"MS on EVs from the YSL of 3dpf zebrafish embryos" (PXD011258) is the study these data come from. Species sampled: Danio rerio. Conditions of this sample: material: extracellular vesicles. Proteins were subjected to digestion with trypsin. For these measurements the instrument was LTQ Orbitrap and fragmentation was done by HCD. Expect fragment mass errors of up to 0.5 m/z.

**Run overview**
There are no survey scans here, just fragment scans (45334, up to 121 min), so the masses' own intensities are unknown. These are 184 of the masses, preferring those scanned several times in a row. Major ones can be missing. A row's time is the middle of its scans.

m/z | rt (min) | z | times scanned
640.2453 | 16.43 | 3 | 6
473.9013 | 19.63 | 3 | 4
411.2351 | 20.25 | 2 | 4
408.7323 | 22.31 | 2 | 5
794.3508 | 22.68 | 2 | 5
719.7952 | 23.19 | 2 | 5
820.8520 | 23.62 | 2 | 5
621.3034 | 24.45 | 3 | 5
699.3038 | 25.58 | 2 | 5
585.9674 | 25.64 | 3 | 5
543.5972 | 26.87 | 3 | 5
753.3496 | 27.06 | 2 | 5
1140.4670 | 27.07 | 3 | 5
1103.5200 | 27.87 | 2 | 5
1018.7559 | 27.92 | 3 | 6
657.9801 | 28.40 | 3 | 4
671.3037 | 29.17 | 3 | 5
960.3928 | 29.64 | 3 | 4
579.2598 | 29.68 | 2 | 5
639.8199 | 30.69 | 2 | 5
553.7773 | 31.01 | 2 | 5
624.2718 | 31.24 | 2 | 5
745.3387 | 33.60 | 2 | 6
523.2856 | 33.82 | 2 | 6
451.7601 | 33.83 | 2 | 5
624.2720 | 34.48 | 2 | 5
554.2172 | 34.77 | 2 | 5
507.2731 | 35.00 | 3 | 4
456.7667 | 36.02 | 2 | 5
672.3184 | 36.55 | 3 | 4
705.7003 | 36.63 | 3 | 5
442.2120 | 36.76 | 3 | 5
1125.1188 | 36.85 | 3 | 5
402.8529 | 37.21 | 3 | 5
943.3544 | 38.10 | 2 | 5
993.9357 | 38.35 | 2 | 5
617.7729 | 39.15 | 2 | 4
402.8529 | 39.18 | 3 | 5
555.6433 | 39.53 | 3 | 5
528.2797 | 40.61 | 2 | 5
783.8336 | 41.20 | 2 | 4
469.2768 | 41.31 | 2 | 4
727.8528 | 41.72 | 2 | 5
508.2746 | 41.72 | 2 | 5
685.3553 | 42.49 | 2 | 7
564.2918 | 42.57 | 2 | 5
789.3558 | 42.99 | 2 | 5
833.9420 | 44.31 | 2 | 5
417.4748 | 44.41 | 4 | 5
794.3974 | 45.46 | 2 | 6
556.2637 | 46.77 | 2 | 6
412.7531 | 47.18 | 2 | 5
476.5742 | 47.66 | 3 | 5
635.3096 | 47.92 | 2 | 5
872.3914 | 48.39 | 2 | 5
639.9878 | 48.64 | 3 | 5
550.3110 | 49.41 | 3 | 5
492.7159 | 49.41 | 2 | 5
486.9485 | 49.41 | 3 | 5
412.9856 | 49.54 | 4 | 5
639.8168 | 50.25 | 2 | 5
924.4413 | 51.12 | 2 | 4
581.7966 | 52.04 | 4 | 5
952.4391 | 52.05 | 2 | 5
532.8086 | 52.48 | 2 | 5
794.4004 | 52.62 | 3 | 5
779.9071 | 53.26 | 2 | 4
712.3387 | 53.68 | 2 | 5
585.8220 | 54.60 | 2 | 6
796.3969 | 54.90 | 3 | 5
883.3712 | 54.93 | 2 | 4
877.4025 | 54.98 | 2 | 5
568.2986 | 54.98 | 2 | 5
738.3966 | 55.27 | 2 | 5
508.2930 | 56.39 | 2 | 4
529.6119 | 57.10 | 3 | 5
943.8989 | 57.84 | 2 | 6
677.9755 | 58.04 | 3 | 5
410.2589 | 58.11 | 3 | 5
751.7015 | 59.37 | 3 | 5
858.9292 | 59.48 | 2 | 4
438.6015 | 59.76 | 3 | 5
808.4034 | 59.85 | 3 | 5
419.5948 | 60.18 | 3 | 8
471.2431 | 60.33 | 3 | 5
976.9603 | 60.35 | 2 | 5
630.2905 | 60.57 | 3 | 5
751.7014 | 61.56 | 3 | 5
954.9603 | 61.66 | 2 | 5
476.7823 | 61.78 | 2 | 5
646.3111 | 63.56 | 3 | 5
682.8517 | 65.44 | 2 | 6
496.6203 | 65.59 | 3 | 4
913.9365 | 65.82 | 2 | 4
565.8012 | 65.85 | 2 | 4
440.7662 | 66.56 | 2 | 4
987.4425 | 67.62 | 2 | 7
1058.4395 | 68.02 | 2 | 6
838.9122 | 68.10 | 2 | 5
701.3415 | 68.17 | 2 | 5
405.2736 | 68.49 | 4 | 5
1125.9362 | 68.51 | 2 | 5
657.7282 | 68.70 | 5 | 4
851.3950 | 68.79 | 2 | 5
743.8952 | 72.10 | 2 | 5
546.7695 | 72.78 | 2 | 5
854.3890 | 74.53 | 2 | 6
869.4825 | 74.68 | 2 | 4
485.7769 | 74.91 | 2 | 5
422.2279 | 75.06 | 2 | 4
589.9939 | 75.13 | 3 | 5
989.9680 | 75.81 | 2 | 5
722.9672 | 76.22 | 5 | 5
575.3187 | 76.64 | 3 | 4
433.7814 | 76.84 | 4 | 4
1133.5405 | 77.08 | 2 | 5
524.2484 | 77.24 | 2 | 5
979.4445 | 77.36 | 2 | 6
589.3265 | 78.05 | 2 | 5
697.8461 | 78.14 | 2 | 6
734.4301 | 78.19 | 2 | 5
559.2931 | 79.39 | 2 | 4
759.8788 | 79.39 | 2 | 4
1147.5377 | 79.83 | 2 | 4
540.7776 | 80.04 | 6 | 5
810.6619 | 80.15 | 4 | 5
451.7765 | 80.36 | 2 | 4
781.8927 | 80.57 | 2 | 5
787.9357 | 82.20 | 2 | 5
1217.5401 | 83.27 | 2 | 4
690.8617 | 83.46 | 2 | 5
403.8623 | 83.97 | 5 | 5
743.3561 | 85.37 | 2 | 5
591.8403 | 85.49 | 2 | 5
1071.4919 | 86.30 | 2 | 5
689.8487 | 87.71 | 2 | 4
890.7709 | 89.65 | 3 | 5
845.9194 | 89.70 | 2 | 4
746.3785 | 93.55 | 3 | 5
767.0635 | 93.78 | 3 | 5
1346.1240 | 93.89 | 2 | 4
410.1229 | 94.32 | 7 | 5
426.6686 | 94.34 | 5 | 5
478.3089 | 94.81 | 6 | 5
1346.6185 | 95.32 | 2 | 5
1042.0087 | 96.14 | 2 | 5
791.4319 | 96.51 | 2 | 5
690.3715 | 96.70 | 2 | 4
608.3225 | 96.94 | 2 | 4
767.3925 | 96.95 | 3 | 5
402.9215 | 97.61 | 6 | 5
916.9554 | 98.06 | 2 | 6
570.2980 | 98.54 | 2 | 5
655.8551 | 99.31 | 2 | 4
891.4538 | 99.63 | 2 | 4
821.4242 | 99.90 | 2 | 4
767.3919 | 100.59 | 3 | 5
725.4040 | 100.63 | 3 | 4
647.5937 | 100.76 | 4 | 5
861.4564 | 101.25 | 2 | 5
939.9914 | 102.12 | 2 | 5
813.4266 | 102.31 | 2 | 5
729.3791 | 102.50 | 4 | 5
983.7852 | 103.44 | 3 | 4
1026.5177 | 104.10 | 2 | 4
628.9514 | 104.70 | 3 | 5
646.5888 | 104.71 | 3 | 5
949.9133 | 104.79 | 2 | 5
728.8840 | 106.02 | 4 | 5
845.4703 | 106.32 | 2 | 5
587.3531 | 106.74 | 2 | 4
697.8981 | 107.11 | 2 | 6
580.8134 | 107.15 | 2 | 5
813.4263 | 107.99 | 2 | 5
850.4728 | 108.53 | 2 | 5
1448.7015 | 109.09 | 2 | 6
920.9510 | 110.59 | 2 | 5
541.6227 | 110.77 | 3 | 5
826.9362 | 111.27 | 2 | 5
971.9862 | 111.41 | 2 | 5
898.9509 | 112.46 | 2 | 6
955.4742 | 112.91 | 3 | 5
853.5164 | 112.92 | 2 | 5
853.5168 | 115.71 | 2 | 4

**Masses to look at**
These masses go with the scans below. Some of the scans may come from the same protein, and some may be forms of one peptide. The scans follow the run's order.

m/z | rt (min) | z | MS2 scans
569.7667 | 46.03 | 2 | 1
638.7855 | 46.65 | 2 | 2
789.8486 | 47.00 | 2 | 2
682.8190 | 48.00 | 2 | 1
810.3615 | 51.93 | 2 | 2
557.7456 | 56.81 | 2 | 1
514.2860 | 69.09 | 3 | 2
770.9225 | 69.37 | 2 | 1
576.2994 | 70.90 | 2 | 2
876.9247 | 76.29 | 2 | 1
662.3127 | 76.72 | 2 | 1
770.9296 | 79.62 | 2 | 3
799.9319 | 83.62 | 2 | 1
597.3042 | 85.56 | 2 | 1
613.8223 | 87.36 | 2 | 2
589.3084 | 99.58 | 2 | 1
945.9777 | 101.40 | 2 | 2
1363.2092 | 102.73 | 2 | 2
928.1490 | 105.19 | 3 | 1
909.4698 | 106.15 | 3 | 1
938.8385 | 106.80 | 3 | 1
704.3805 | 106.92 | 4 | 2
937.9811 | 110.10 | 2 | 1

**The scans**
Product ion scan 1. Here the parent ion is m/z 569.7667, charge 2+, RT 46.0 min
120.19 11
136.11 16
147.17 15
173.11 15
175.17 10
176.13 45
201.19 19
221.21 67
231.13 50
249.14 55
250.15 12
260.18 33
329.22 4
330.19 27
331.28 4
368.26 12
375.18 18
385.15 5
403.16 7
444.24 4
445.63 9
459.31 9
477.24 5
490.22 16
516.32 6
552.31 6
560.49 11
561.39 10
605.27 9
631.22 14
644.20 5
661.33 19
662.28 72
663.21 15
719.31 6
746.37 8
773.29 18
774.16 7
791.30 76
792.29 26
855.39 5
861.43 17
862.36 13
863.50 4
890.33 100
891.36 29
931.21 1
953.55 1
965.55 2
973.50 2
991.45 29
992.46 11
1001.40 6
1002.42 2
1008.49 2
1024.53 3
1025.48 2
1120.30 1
Assignment: FTVEGDN[Deamidated]DIK [firm]
Source protein: Apolipoprotein Bb, tandem duplicate 1 isoform X1 (apobb.1, A0A8M2B7H0)
Peak assignments: 147.17 is y1, 260.18 is y2, 375.18 is y3, 490.22 is y4, 605.27 is y5, 662.28 is y6, 791.30 is y7, 890.33 is y8, 445.63 is y8^2, 991.45 is y9, 249.14 is b2, 477.24 is b4, 644.20 is y6-H2O, 773.29 is y7-H2O, 973.50 is y9-H2O, 231.13 is b2-H2O, 330.19 is b3-H2O, 459.31 is b4-H2O, 516.32 is b5-H2O, 631.22 is b6-H2O, 746.37 is b7-H2O, 221.21 is a2, 663.21 is y6+i, 774.16 is y7-H2O+i, 792.29 is y7+i, 891.36 is y8+i

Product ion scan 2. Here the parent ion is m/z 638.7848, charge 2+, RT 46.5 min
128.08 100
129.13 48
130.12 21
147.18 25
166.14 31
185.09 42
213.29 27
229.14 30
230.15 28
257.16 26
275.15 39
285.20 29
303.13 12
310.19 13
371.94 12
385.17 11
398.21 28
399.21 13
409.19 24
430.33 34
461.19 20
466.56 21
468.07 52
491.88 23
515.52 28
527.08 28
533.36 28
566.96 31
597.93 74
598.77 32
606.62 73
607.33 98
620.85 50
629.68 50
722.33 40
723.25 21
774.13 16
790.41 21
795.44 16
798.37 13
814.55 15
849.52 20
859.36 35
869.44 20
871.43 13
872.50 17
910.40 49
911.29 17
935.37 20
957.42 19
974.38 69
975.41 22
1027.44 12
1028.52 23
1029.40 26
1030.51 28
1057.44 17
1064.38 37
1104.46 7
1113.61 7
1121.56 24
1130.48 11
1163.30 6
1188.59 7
Assignment: [Acetyl]-IFDHNEANM[Oxidation]K [fair]
Source protein: Apolipoprotein Bb, tandem duplicate 1 isoform X1 (apobb.1, A0A8M2B7H0), if the peptide is right
Peak assignments: 147.18 is y1, 722.33 is y6, 859.36 is y7, 430.33 is y7^2, 974.38 is y8, 1121.56 is y9, 303.13 is b2, 798.37 is b6, 869.44 is b7, 1130.48 is b9, 461.19 is y4-H2O, 957.42 is y8-NH3, 1104.46 is y9-NH3, 285.20 is b2-H2O, 1113.61 is b9-NH3, 128.08 is a1, 275.15 is a2, 629.68 is p-H2O^2, 723.25 is y6+i, 975.41 is y8+i

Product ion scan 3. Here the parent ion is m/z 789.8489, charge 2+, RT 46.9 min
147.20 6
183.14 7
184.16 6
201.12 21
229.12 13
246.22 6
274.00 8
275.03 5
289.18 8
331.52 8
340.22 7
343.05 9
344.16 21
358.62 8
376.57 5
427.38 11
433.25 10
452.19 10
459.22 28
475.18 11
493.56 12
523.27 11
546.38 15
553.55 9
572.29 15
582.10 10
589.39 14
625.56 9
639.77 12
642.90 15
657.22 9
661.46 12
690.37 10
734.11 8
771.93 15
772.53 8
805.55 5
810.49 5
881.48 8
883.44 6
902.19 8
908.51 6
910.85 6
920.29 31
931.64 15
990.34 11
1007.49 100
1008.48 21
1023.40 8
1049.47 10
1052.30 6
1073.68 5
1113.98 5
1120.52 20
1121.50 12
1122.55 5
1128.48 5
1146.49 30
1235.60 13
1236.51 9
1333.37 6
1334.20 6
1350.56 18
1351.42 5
Assignment: DLN[Deamidated]DLSETTNGENR [firm]
Source protein: Apolipoprotein Bb, tandem duplicate 1 isoform X1 (apobb.1, A0A8M2B7H0)
Peak assignments: 289.18 is y2, 475.18 is y4, 589.39 is y5, 690.37 is y6, 920.29 is y8, 1007.49 is y9, 1120.52 is y10, 1235.60 is y11, 1350.56 is y12, 229.12 is b2, 344.16 is b3, 459.22 is b4, 572.29 is b5, 990.34 is b9, 201.12 is a2, 1008.48 is y9+i, 1121.50 is y10+i, 1236.51 is y11+i, 1351.42 is y12+i

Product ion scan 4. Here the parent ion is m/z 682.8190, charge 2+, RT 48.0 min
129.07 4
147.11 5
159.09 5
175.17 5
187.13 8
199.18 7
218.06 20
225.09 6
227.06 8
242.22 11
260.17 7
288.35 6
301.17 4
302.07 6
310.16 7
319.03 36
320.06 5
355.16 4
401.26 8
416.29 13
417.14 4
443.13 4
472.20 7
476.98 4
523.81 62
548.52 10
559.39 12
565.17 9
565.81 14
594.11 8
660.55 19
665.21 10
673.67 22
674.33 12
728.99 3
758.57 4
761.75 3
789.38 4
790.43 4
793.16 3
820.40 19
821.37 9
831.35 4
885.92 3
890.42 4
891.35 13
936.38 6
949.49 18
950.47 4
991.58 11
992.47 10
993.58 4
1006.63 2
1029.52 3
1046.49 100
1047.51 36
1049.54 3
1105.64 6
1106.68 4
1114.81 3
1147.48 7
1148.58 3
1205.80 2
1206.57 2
Assignment: C[Carbamidomethyl]GTPEC[Carbamidomethyl]TSAILR [firm]
Source protein: Apolipoprotein Bb, tandem duplicate 1 isoform X1 (apobb.1, A0A8M2B7H0)
Peak assignments: 175.17 is y1, 288.35 is y2, 401.26 is y3, 472.20 is y4, 559.39 is y5, 660.55 is y6, 820.40 is y7, 949.49 is y8, 1046.49 is y9, 523.81 is y9^2, 1147.48 is y10, 218.06 is b2, 319.03 is b3, 416.29 is b4, 1029.52 is y9-NH3, 301.17 is b3-H2O, 302.07 is b3-NH3, 936.38 is a9, 1049.54 is a10, 673.67 is p-H2O^2, 417.14 is b4+i, 821.37 is y7+i, 950.47 is y8+i, 1047.51 is y9+i, 1148.58 is y10+i

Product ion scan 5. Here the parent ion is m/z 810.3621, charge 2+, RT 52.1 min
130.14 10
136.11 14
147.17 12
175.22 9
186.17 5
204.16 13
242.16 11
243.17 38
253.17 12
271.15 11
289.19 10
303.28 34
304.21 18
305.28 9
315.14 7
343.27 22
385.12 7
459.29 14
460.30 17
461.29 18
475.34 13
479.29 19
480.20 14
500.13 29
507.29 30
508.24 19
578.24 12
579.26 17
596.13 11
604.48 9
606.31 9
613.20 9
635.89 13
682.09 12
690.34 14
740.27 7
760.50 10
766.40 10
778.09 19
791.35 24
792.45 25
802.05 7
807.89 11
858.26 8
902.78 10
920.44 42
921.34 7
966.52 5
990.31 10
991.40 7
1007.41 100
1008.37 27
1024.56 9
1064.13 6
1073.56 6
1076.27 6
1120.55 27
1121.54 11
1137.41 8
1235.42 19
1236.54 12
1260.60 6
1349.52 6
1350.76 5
Relative to scan 3, this peptide measures about 41.03 Da heavier. Recurring here: scan 3's y2, y4, y6, y8, y9, y10 and y11. Moved by the same mass: that scan's b3 to 385.12, b4 to 500.13, b5 to 613.20.
Assignment: [Acetyl]-DLNDLSETTNGENR [fair]
Source protein: Apolipoprotein Bb, tandem duplicate 1 isoform X1 (apobb.1, A0A8M2B7H0), if the peptide is right
Peak assignments: 175.22 is y1, 289.19 is y2, 475.34 is y4, 690.34 is y6, 791.35 is y7, 920.44 is y8, 1007.41 is y9, 1120.55 is y10, 1235.42 is y11, 1349.52 is y12, 271.15 is b2, 385.12 is b3, 500.13 is b4, 613.20 is b5, 253.17 is b2-H2O, 130.14 is a1, 243.17 is a2, 802.05 is p-NH3^2, 921.34 is y8+i, 1008.37 is y9+i, 1121.54 is y10+i, 1236.54 is y11+i

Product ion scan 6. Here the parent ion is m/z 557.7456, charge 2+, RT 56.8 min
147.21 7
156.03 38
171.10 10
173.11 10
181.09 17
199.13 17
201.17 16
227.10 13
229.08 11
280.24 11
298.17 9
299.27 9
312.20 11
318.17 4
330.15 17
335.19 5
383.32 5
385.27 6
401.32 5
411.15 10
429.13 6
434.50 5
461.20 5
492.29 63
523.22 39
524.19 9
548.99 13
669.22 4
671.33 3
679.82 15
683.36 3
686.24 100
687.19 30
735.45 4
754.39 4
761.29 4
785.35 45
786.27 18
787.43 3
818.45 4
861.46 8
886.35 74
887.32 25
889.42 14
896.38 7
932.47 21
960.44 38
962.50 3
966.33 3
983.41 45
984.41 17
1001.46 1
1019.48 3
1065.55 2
Assignment: MPTVYGMC[Carbamidomethyl]R [firm]
Source protein: Apolipoprotein Bb, tandem duplicate 1 isoform X1 (apobb.1, A0A8M2B7H0)
Peak assignments: 335.19 is y2, 523.22 is y4, 686.24 is y5, 785.35 is y6, 886.35 is y7, 983.41 is y8, 492.29 is y8^2, 229.08 is b2, 330.15 is b3, 429.13 is b4, 318.17 is y2-NH3, 669.22 is y5-NH3, 966.33 is y8-NH3, 312.20 is b3-H2O, 411.15 is b4-H2O, 201.17 is a2, 548.99 is p-H2O^2, 524.19 is y4+i, 687.19 is y5+i, 786.27 is y6+i, 887.32 is y7+i, 984.41 is y8+i

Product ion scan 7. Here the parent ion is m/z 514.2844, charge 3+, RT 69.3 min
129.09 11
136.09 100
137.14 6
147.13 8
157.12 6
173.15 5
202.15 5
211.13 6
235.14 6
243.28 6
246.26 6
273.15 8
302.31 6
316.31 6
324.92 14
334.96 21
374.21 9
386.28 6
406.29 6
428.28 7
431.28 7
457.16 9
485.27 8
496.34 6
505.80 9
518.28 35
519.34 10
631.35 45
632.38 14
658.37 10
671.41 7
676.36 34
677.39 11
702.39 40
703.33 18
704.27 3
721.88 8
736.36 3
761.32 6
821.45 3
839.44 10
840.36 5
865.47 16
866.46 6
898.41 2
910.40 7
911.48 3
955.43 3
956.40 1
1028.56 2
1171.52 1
Assignment: SSKPIYYALSNAVK [firm]
Source protein: Apolipoprotein Bb, tandem duplicate 1 isoform X1 (apobb.1, A0A8M2B7H0)
Peak assignments: 147.13 is y1, 246.26 is y2, 431.28 is y4, 518.28 is y5, 631.35 is y6, 316.31 is y6^2, 702.39 is y7, 865.47 is y8, 1028.56 is y9, 676.36 is b6, 839.44 is b7, 910.40 is b8, 129.09 is y1-H2O, 505.80 is y9-H2O^2, 157.12 is b2-H2O, 496.34 is b5-NH3, 658.37 is b6-H2O, 821.45 is b7-H2O, 136.09 is immonium Y, 519.34 is y5+i, 632.38 is y6+i, 677.39 is b6+i, 703.33 is y7+i, 840.36 is b7+i, 866.46 is y8+i, 911.48 is b8+i

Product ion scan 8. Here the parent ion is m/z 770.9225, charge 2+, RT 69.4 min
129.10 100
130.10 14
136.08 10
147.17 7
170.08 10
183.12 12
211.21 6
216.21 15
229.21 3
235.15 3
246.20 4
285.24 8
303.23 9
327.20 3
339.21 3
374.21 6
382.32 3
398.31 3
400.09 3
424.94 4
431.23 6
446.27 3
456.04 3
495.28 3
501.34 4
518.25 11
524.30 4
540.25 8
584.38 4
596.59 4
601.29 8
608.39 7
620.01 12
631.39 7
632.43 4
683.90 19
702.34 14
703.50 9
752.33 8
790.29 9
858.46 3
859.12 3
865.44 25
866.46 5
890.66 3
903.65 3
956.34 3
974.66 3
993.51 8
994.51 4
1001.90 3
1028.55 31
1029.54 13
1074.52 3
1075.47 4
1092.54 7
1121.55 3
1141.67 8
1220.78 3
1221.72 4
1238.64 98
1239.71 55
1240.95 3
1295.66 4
The same neutral mass as scan 7, at another charge and at about the same time. Shared peaks include scan 7's y2, y4, y5, y6, y7, y8 and y9.
Assignment: SSKPIYYALSNAVK [firm]
Source protein: Apolipoprotein Bb, tandem duplicate 1 isoform X1 (apobb.1, A0A8M2B7H0)
Peak assignments: 246.20 is y2, 431.23 is y4, 518.25 is y5, 631.39 is y6, 702.34 is y7, 865.44 is y8, 1028.55 is y9, 1141.67 is y10, 1238.64 is y11, 620.01 is y11^2, 683.90 is y12^2, 303.23 is b3, 400.09 is b4, 1295.66 is b12, 129.10 is y1-H2O, 229.21 is y2-NH3, 501.34 is y5-NH3, 1221.72 is y11-NH3, 285.24 is b3-H2O, 382.32 is b4-H2O, 495.28 is b5-H2O, 1092.54 is b10-H2O, 136.08 is immonium Y, 866.46 is y8+i, 1029.54 is y9+i, 1239.71 is y11+i

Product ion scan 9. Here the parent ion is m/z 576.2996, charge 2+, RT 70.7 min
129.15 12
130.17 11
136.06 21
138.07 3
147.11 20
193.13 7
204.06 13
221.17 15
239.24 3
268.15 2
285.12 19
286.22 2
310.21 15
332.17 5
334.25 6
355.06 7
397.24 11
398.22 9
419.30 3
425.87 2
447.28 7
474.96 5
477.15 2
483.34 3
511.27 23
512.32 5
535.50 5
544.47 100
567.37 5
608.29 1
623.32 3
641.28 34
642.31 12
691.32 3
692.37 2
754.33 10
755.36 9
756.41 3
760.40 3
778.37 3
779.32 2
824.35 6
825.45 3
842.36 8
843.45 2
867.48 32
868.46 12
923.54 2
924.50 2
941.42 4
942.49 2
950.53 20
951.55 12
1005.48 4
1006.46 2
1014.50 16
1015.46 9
Assignment: HM[Oxidation]LLPFSYK [firm]
Source protein: Apolipoprotein Bb, tandem duplicate 1 isoform X1 (apobb.1, A0A8M2B7H0)
Peak assignments: 147.11 is y1, 310.21 is y2, 397.24 is y3, 544.47 is y4, 641.28 is y5, 754.33 is y6, 867.48 is y7, 1014.50 is y8, 285.12 is b2, 398.22 is b3, 511.27 is b4, 608.29 is b5, 842.36 is b7, 1005.48 is b8, 129.15 is y1-H2O, 623.32 is y5-H2O, 824.35 is b7-H2O, 483.34 is a4, 567.37 is p-H2O^2, 136.06 is immonium Y, 512.32 is b4+i, 642.31 is y5+i, 825.45 is b7-H2O+i, 843.45 is b7+i, 868.46 is y7+i, 1006.46 is b8+i, 1015.46 is y8+i

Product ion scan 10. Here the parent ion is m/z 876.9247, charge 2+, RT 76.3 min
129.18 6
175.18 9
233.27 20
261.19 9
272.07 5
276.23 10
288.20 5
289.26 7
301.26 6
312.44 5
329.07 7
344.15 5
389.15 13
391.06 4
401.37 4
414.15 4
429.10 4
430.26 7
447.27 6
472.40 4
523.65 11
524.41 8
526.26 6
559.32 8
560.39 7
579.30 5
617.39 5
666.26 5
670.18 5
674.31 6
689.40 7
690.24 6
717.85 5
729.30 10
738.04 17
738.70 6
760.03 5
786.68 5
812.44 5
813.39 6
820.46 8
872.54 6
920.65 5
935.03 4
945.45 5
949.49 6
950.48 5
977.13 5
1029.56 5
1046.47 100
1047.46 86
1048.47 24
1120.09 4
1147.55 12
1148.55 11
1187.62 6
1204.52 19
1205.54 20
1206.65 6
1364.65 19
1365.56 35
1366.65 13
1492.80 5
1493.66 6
Against scan 4, this peptide measures about 388.21 Da heavier. Recurring here: that scan's y3, y4, y5, y7, y8, y9, y9^2 and y10.
Assignment: LFQC[Carbamidomethyl]GTPEC[Carbamidomethyl]TSAILR [firm]
Source protein: Apolipoprotein Bb, tandem duplicate 1 isoform X1 (apobb.1, A0A8M2B7H0)
Peak assignments: 175.18 is y1, 288.20 is y2, 401.37 is y3, 472.40 is y4, 559.32 is y5, 820.46 is y7, 949.49 is y8, 1046.47 is y9, 523.65 is y9^2, 1147.55 is y10, 1204.52 is y11, 1364.65 is y12, 1492.80 is y13, 261.19 is b2, 389.15 is b3, 1029.56 is y9-NH3, 1187.62 is y11-NH3, 738.04 is y13-H2O^2, 689.40 is b6-H2O, 233.27 is a2, 1148.55 is y10+i

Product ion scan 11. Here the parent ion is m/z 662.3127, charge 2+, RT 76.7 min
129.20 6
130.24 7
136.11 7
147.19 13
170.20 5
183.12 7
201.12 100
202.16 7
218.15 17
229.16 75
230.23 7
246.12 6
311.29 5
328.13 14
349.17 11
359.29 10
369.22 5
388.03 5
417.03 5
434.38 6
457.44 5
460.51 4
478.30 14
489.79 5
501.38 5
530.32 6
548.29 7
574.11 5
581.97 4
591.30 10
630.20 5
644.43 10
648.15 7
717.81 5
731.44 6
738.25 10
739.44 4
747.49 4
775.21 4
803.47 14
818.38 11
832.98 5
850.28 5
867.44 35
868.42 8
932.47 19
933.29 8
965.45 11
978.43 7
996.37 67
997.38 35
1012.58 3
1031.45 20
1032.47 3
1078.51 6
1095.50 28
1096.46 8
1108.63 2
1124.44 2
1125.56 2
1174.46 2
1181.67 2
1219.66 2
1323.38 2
Assignment: DLVEEM[Oxidation]LEMAK [firm]
Source protein: Apolipoprotein Bb, tandem duplicate 1 isoform X1 (apobb.1, A0A8M2B7H0)
Peak assignments: 147.19 is y1, 218.15 is y2, 349.17 is y3, 478.30 is y4, 591.30 is y5, 738.25 is y6, 867.44 is y7, 434.38 is y7^2, 996.37 is y8, 1095.50 is y9, 548.29 is y9^2, 229.16 is b2, 328.13 is b3, 850.28 is y7-NH3, 978.43 is y8-H2O, 201.12 is a2, 818.38 is a7, 739.44 is y6+i, 868.42 is y7+i, 997.38 is y8+i, 1096.46 is y9+i

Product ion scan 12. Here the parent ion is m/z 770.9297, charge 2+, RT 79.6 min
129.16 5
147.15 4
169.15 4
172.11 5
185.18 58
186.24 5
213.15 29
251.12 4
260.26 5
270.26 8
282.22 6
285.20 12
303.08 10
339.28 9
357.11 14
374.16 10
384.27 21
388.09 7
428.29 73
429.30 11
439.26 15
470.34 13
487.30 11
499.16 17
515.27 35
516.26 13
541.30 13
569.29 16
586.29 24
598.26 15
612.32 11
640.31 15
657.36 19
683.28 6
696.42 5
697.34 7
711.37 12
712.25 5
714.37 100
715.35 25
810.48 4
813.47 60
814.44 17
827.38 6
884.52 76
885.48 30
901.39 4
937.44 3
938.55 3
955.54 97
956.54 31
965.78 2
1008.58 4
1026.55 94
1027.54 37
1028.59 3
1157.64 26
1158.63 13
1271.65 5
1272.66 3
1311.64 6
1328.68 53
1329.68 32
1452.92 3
Assignment: VIGNMAAAVGAASPALK [firm]
Source protein: Apolipoprotein Bb, tandem duplicate 1 isoform X1 (apobb.1, A0A8M2B7H0)
Peak assignments: 147.15 is y1, 260.26 is y2, 428.29 is y4, 714.37 is y8, 813.47 is y9, 884.52 is y10, 955.54 is y11, 1026.55 is y12, 1157.64 is y13, 1271.65 is y14, 1328.68 is y15, 213.15 is b2, 270.26 is b3, 384.27 is b4, 827.38 is b9, 129.16 is y1-H2O, 696.42 is y8-H2O, 697.34 is y8-NH3, 1311.64 is y15-NH3, 640.31 is b7-NH3, 711.37 is b8-NH3, 810.48 is b9-NH3, 937.44 is b11-H2O, 185.18 is a2, 487.30 is a5, 515.27 is y5 or b5, 569.29 is b6-NH3 or y6-NH3, 586.29 is b6 or y6, 657.36 is b7 or y7, 429.30 is y4+i, 712.25 is b8-NH3+i, 715.35 is y8+i, 814.44 is y9+i, 885.48 is y10+i, 956.54 is y11+i, 1027.54 is y12+i, 1158.63 is y13+i, 1272.66 is y14+i, 1329.68 is y15+i

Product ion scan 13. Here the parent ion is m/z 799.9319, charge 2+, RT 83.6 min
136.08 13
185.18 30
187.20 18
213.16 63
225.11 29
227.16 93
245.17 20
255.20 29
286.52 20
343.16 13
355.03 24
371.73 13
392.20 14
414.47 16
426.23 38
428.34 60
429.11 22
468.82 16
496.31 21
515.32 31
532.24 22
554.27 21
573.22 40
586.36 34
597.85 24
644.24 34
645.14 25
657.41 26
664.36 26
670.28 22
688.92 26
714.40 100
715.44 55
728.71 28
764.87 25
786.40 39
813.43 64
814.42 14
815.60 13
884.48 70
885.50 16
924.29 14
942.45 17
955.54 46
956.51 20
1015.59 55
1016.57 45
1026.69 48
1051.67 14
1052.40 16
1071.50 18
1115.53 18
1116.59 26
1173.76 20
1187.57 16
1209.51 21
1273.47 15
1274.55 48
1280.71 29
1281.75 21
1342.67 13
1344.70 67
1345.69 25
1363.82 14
Compared with scan 12, this peptide measures about 58.00 Da heavier. The peaks in common include that scan's y4, y8, y9, y10, y11 and y12. Shifted by that mass: that scan's b9 to 885.50.
Assignment: [Acetyl]-VIGNM[Oxidation]AAAVGAASPALK [good]
Source protein: Apolipoprotein Bb, tandem duplicate 1 isoform X1 (apobb.1, A0A8M2B7H0)
Peak assignments: 428.34 is y4, 515.32 is y5, 586.36 is y6, 657.41 is y7, 714.40 is y8, 813.43 is y9, 884.48 is y10, 955.54 is y11, 1026.69 is y12, 1173.76 is y13, 1344.70 is y15, 255.20 is b2, 426.23 is b4, 573.22 is b5, 644.24 is b6, 786.40 is b8, 885.50 is b9, 942.45 is b10, 227.16 is a2, 814.42 is y9+i, 956.51 is y11+i, 1345.69 is y15+i

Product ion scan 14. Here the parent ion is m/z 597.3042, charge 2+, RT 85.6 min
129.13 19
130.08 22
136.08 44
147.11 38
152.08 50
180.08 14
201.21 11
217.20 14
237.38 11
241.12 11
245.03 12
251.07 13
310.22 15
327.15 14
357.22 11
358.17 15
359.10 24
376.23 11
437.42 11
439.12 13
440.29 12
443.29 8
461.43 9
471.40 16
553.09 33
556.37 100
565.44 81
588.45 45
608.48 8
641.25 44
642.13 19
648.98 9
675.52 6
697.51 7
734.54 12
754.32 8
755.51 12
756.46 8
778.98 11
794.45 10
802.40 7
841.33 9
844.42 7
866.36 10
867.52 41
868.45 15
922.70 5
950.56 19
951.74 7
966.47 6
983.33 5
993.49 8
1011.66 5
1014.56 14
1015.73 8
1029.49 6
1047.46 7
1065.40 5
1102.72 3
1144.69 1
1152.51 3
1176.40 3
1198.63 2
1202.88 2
Relative to scan 9, this peptide measures about 42.01 Da heavier. Shared peaks include that scan's y1, y2, y5, y6, y7 and y8. Shifted by that mass: that scan's b2 to 327.15, b8 to 1047.46.
Assignment: [Acetyl]-HM[Oxidation]LLPFSYK [fair]
Source protein: Apolipoprotein Bb, tandem duplicate 1 isoform X1 (apobb.1, A0A8M2B7H0), if the peptide is right
Peak assignments: 147.11 is y1, 310.22 is y2, 641.25 is y5, 754.32 is y6, 867.52 is y7, 1014.56 is y8, 180.08 is b1, 327.15 is b2, 1047.46 is b8, 129.13 is y1-H2O, 130.08 is y1-NH3, 866.36 is b7-H2O, 1029.49 is b8-H2O, 152.08 is a1, 588.45 is p-H2O^2, 136.08 is immonium Y, 642.13 is y5+i, 868.45 is y7+i, 1015.73 is y8+i

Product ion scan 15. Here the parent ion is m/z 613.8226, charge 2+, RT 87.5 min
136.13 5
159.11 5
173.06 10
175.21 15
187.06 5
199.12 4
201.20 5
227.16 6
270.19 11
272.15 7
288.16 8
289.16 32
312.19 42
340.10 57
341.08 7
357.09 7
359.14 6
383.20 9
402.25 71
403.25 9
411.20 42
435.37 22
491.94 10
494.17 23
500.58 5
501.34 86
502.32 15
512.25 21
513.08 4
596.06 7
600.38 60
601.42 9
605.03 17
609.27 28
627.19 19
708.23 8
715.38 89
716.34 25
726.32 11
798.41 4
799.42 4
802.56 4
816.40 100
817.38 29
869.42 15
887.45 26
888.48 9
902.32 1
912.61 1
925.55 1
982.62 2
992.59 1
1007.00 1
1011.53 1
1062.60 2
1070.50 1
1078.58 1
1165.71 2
Assignment: [Gln->pyro-Glu]-QDIATDVVLNR [firm]
Source protein: Apolipoprotein Bb, tandem duplicate 1 isoform X1 (apobb.1, A0A8M2B7H0)
Peak assignments: 175.21 is y1, 289.16 is y2, 402.25 is y3, 501.34 is y4, 600.38 is y5, 715.38 is y6, 816.40 is y7, 887.45 is y8, 227.16 is b2, 340.10 is b3, 411.20 is b4, 512.25 is b5, 627.19 is b6, 726.32 is b7, 272.15 is y2-NH3, 798.41 is y7-H2O, 799.42 is y7-NH3, 869.42 is y8-H2O, 435.37 is y8-H2O^2, 491.94 is y9-H2O^2, 494.17 is b5-H2O, 609.27 is b6-H2O, 708.23 is b7-H2O, 199.12 is a2, 312.19 is a3, 383.20 is a4, 605.03 is p-H2O^2, 403.25 is y3+i, 502.32 is y4+i, 513.08 is b5+i, 601.42 is y5+i, 716.34 is y6+i, 817.38 is y7+i, 888.48 is y8+i

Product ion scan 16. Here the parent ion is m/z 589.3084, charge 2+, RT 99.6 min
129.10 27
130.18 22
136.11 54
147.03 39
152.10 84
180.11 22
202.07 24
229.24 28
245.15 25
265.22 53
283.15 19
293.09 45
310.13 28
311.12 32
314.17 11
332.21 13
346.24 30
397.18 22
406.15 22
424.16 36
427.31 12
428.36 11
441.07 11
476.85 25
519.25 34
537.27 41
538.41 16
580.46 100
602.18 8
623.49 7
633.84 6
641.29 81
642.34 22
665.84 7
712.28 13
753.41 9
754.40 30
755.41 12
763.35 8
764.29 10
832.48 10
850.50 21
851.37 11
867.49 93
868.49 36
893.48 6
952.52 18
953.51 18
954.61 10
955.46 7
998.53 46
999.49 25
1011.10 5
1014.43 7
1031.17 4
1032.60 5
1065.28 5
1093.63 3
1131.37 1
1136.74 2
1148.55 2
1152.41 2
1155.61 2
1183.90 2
Against scan 9, the neutral mass is about 26.02 Da heavier. The peaks in common include that scan's y1, y2, y3, y5, y6 and y7. Shifted by that mass: scan 9's b2 to 311.12, b3 to 424.16, b4 to 537.27.
Assignment: [Acetyl]-HMLLPFSYK [good]
Source protein: Apolipoprotein Bb, tandem duplicate 1 isoform X1 (apobb.1, A0A8M2B7H0)
Peak assignments: 147.03 is y1, 310.13 is y2, 397.18 is y3, 641.29 is y5, 754.40 is y6, 867.49 is y7, 998.53 is y8, 180.11 is b1, 311.12 is b2, 424.16 is b3, 537.27 is b4, 129.10 is y1-H2O, 293.09 is b2-H2O, 406.15 is b3-H2O, 519.25 is b4-H2O, 763.35 is b6-H2O, 1014.43 is b8-NH3, 152.10 is a1, 283.15 is a2, 753.41 is a6, 850.50 is y7-NH3 or b7-H2O, 580.46 is p-H2O^2, 136.11 is immonium Y, 538.41 is b4+i, 642.34 is y5+i, 755.41 is y6+i, 999.49 is y8+i

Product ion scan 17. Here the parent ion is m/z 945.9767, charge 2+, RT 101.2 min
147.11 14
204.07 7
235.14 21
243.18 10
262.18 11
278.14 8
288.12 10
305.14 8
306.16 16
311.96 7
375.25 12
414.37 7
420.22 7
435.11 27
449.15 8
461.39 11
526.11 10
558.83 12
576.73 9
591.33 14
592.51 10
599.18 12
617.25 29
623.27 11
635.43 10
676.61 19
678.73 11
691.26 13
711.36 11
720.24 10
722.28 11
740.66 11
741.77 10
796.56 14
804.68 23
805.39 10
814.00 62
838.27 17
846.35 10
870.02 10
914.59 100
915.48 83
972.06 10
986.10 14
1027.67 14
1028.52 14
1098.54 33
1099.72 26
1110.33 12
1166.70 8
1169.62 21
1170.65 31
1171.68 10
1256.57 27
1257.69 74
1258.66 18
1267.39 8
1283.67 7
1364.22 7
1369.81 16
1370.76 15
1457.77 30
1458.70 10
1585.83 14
Assignment: M[Oxidation]SAESLSAALPEALEISR [firm]
Source protein: Apolipoprotein Bb, tandem duplicate 1 isoform X1 (apobb.1, A0A8M2B7H0)
Peak assignments: 262.18 is y2, 375.25 is y3, 914.59 is y8, 1027.67 is y9, 1098.54 is y10, 1169.62 is y11, 1369.81 is y13, 1585.83 is y15, 235.14 is b2, 306.16 is b3, 435.11 is b4, 635.43 is b6, 722.28 is b7, 676.61 is y13-H2O^2, 288.12 is b3-H2O, 846.35 is b9-H2O, 278.14 is a3, 617.25 is y5 or b6-H2O, 1256.57 is y12 or b13-H2O, 1099.72 is y10+i, 1370.76 is y13+i

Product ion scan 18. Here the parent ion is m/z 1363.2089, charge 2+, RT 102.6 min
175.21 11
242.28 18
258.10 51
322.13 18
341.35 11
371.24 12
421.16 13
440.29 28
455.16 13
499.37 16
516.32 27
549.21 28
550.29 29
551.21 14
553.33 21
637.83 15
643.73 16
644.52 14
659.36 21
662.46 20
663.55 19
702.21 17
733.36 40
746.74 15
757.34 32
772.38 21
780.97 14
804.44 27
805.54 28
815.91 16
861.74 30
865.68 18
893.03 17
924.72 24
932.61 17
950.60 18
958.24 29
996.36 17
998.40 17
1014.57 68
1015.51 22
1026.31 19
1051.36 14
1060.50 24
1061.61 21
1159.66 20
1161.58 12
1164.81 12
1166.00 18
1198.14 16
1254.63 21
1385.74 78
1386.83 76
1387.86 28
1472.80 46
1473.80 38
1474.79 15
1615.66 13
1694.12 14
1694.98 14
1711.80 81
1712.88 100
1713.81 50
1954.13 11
Assignment: SAVIQC[Carbamidomethyl]INQPAASPEVQQAAIQVFR [firm]
Source protein: Apolipoprotein Bb, tandem duplicate 1 isoform X1 (apobb.1, A0A8M2B7H0)
Peak assignments: 175.21 is y1, 322.13 is y2, 421.16 is y3, 549.21 is y4, 662.46 is y5, 733.36 is y6, 804.44 is y7, 932.61 is y8, 1060.50 is y9, 1159.66 is y10, 1385.74 is y12, 1472.80 is y13, 1711.80 is y16, 1954.13 is y18, 258.10 is b3, 371.24 is b4, 499.37 is b5, 659.36 is b6, 772.38 is b7, 1014.57 is b9, 996.36 is b9-H2O, 1015.51 is b9+i, 1386.83 is y12+i, 1473.80 is y13+i, 1712.88 is y16+i

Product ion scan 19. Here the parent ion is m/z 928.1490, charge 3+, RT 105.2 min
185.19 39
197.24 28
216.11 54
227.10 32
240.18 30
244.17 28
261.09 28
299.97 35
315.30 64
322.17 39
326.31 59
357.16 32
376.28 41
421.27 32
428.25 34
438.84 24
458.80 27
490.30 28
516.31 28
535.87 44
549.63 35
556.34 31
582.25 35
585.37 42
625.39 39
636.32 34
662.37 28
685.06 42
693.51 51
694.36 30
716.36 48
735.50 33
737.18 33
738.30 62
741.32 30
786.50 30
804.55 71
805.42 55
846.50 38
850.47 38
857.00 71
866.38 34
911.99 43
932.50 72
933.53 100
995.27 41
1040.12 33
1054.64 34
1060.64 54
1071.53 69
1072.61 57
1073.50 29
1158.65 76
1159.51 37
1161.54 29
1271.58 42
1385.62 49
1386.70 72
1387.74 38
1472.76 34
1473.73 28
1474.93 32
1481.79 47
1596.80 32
Compared with scan 18, this peptide measures about 57.02 Da heavier. Shared peaks include scan 18's y2, y3, y5, y7, y8, y9, y12 and y13. Moved by the same mass: that scan's b3 to 315.30, b4 to 428.25, b5 to 556.34, b6 to 716.36, b9 to 1071.53.
Assignment: [Carbamidomethyl]-SAVIQC[Carbamidomethyl]INQPAASPEVQQAAIQVFR [fair]
Source protein: Apolipoprotein Bb, tandem duplicate 1 isoform X1 (apobb.1, A0A8M2B7H0), if the peptide is right
Peak assignments: 322.17 is y2, 421.27 is y3, 662.37 is y5, 804.55 is y7, 932.50 is y8, 1060.64 is y9, 1385.62 is y12, 693.51 is y12^2, 1472.76 is y13, 737.18 is y13^2, 216.11 is b2, 315.30 is b3, 428.25 is b4, 556.34 is b5, 716.36 is b6, 1071.53 is b9, 786.50 is y7-H2O, 1072.61 is b9+i, 1473.73 is y13+i

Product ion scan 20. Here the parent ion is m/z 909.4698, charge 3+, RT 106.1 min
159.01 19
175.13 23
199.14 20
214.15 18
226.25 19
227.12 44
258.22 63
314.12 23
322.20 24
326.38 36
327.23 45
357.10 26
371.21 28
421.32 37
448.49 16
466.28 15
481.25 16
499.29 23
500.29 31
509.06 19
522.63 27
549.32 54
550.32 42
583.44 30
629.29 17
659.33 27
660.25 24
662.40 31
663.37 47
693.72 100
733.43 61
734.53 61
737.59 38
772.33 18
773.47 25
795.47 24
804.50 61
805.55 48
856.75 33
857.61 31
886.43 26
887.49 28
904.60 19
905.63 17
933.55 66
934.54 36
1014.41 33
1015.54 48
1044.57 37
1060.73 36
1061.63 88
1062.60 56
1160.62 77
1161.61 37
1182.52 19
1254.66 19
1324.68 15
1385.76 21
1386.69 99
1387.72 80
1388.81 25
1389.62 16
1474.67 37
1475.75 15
Assignment: SAVIQC[Carbamidomethyl]INQPAASPEVQQAAIQ[Deamidated]VFR [tentative]; SAVIQC[Carbamidomethyl]INQPAASPEVQQ[Deamidated]AAIQVFR [tentative]
Source protein: Apolipoprotein Bb, tandem duplicate 1 isoform X1 (apobb.1, A0A8M2B7H0)
Peak assignments for the first candidate: 175.13 is y1, 322.20 is y2, 421.32 is y3, 550.32 is y4, 663.37 is y5, 734.53 is y6, 933.55 is y8, 1061.63 is y9, 1160.62 is y10, 1386.69 is y12, 693.72 is y12^2, 737.59 is y13^2, 856.75 is y16^2, 159.01 is b2, 258.22 is b3, 371.21 is b4, 499.29 is b5, 659.33 is b6, 772.33 is b7, 886.43 is b8, 1014.41 is b9, 1182.52 is b11, 481.25 is b5-H2O, 934.54 is y8+i, 1062.60 is y9+i, 1161.61 is y10+i, 1387.72 is y12+i

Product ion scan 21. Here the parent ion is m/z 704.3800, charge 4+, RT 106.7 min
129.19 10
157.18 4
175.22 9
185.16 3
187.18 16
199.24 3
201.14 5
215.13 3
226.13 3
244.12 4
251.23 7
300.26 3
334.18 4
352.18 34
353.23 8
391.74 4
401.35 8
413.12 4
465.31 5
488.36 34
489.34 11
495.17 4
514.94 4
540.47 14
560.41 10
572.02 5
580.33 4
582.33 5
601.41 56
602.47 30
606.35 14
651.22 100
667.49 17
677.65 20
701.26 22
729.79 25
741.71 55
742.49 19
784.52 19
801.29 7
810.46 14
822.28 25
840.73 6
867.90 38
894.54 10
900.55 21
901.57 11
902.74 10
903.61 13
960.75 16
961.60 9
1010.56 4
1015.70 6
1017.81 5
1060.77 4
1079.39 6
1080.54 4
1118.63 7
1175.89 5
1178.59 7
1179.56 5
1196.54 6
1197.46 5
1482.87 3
Assignment: TLHLDDSIDSVHPIQDKDAILSILR [firm]
Source protein: Apolipoprotein Bb, tandem duplicate 1 isoform X1 (apobb.1, A0A8M2B7H0)
Peak assignments: 175.22 is y1, 401.35 is y3, 201.14 is y3^2, 488.36 is y4, 601.41 is y5, 900.55 is y8, 514.94 is y9^2, 741.71 is y13^2, 810.46 is y14^2, 960.75 is y17^2, 1060.77 is y19^2, 1175.89 is y21^2, 784.52 is y21^3, 867.90 is y23^3, 215.13 is b2, 352.18 is b3, 465.31 is b4, 580.33 is b5, 391.74 is b7^2, 1196.54 is b11, 667.49 is b12^2, 1015.70 is b18^2, 677.65 is b18^3, 701.26 is b19^3, 157.18 is y1-H2O, 334.18 is b3-H2O, 1079.39 is b10-H2O, 1178.59 is b11-H2O, 187.18 is a2, 540.47 is y14^3 or b10-H2O^2, 353.23 is b3+i, 489.34 is y4+i, 901.57 is y8+i, 1080.54 is b10-H2O+i, 1179.56 is b11-H2O+i, 1197.46 is b11+i

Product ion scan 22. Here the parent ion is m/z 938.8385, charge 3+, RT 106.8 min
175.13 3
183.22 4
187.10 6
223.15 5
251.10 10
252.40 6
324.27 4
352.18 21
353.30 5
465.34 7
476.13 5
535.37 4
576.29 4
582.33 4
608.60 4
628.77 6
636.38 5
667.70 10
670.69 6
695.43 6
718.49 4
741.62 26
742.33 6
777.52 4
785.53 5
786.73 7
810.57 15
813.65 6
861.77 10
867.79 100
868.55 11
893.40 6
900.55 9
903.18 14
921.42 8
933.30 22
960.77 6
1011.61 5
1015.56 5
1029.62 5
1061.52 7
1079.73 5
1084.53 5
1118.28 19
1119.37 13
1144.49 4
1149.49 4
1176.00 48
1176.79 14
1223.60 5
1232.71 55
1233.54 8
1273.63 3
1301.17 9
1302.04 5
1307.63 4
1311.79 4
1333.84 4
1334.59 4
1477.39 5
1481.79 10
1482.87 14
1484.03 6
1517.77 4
Same neutral mass as scan 21, in a different charge state and at about the same time. The peaks in common include scan 21's b12^2, b18^2, y1, y8, y13^2, y17^2, y21^2 and y23^3.
Assignment: TLHLDDSIDSVHPIQDKDAILSILR [firm]
Source protein: Apolipoprotein Bb, tandem duplicate 1 isoform X1 (apobb.1, A0A8M2B7H0)
Peak assignments: 175.13 is y1, 785.53 is y7, 900.55 is y8, 636.38 is y11^2, 1481.79 is y13, 741.62 is y13^2, 903.18 is y16^2, 960.77 is y17^2, 1118.28 is y20^2, 1176.00 is y21^2, 1301.17 is y23^2, 867.79 is y23^3, 352.18 is b3, 465.34 is b4, 695.43 is b6, 667.70 is b12^2, 1015.56 is b18^2, 1011.61 is y9-NH3, 1311.79 is b24-H2O^2, 187.10 is a2, 324.27 is a3, 353.30 is b3+i

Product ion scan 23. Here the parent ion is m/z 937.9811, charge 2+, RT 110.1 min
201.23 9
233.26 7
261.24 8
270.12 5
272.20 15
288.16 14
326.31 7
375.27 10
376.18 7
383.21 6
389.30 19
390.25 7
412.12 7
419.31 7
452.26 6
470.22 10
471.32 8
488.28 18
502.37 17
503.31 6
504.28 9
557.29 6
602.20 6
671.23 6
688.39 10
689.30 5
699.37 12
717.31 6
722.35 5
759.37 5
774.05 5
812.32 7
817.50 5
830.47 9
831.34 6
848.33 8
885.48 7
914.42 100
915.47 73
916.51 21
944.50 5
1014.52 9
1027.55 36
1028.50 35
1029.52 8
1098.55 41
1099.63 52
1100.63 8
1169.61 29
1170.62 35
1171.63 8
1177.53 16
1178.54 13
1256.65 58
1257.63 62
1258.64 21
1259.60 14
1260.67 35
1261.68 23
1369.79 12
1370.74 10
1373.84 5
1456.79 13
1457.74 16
Relative to scan 17, this peptide measures about 15.99 Da lighter. Shared peaks include that scan's y3, y8, y9, y10, y11 and y13. Moved by the same mass: scan 17's b4 to 419.31.
Assignment: MSAESLSAALPEALEISR [firm]
Source protein: Apolipoprotein Bb, tandem duplicate 1 isoform X1 (apobb.1, A0A8M2B7H0)
Peak assignments: 375.27 is y3, 504.28 is y4, 688.39 is y6, 817.50 is y7, 914.42 is y8, 1027.55 is y9, 1098.55 is y10, 1169.61 is y11, 1256.65 is y12, 1369.79 is y13, 1456.79 is y14, 419.31 is b4, 848.33 is b9, 272.20 is b3-H2O, 488.28 is b5-H2O, 602.20 is b6-NH3, 759.37 is b8-H2O, 830.47 is b9-H2O, 915.47 is y8+i, 1370.74 is y13+i

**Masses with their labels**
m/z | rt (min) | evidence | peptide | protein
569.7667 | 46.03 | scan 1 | FTVEGDN[Deamidated]DIK | apobb.1
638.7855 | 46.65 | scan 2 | [Acetyl]-IFDHNEANM[Oxidation]K (uncertain) | apobb.1, if the peptide is right
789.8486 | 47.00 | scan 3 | DLN[Deamidated]DLSETTNGENR | apobb.1
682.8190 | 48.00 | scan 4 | C[Carbamidomethyl]GTPEC[Carbamidomethyl]TSAILR | apobb.1
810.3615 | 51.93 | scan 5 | [Acetyl]-DLNDLSETTNGENR (uncertain) | apobb.1, if the peptide is right
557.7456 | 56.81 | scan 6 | MPTVYGMC[Carbamidomethyl]R | apobb.1
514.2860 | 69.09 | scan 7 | SSKPIYYALSNAVK | apobb.1
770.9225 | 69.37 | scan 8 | SSKPIYYALSNAVK | apobb.1
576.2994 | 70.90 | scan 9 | HM[Oxidation]LLPFSYK | apobb.1
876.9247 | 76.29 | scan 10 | LFQC[Carbamidomethyl]GTPEC[Carbamidomethyl]TSAILR | apobb.1
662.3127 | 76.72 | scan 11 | DLVEEM[Oxidation]LEMAK | apobb.1
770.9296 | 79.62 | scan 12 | VIGNMAAAVGAASPALK | apobb.1
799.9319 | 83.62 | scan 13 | [Acetyl]-VIGNM[Oxidation]AAAVGAASPALK | apobb.1
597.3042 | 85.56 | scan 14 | [Acetyl]-HM[Oxidation]LLPFSYK (uncertain) | apobb.1, if the peptide is right
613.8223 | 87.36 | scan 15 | [Gln->pyro-Glu]-QDIATDVVLNR | apobb.1
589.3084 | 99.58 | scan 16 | [Acetyl]-HMLLPFSYK | apobb.1
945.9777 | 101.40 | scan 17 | M[Oxidation]SAESLSAALPEALEISR | apobb.1
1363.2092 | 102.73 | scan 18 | SAVIQC[Carbamidomethyl]INQPAASPEVQQAAIQVFR | apobb.1
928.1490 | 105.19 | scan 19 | [Carbamidomethyl]-SAVIQC[Carbamidomethyl]INQPAASPEVQQAAIQVFR (uncertain) | apobb.1, if the peptide is right
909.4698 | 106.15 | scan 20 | SAVIQC[Carbamidomethyl]INQPAASPEVQQAAIQ[Deamidated]VFR (site uncertain) | apobb.1
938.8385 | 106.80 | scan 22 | TLHLDDSIDSVHPIQDKDAILSILR | apobb.1
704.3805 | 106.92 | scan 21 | TLHLDDSIDSVHPIQDKDAILSILR | apobb.1
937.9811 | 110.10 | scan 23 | MSAESLSAALPEALEISR | apobb.1

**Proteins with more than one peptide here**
- Scans 1, 3, 4, 6, 7, 8, 9, 10, 11, 12, 13, 15, 16, 17, 18, 20, 21, 22 and 23: 13 peptides of Apolipoprotein Bb, tandem duplicate 1 isoform X1 (apobb.1, A0A8M2B7H0). These scans cover residues 116-125, 160-168, 177-187, 245-253, 288-326, 340-357, 364-378, 406-416, 419-432 and 472-513 of its 3739 residues. Scans 2, 5, 14 and 19 may belong here too.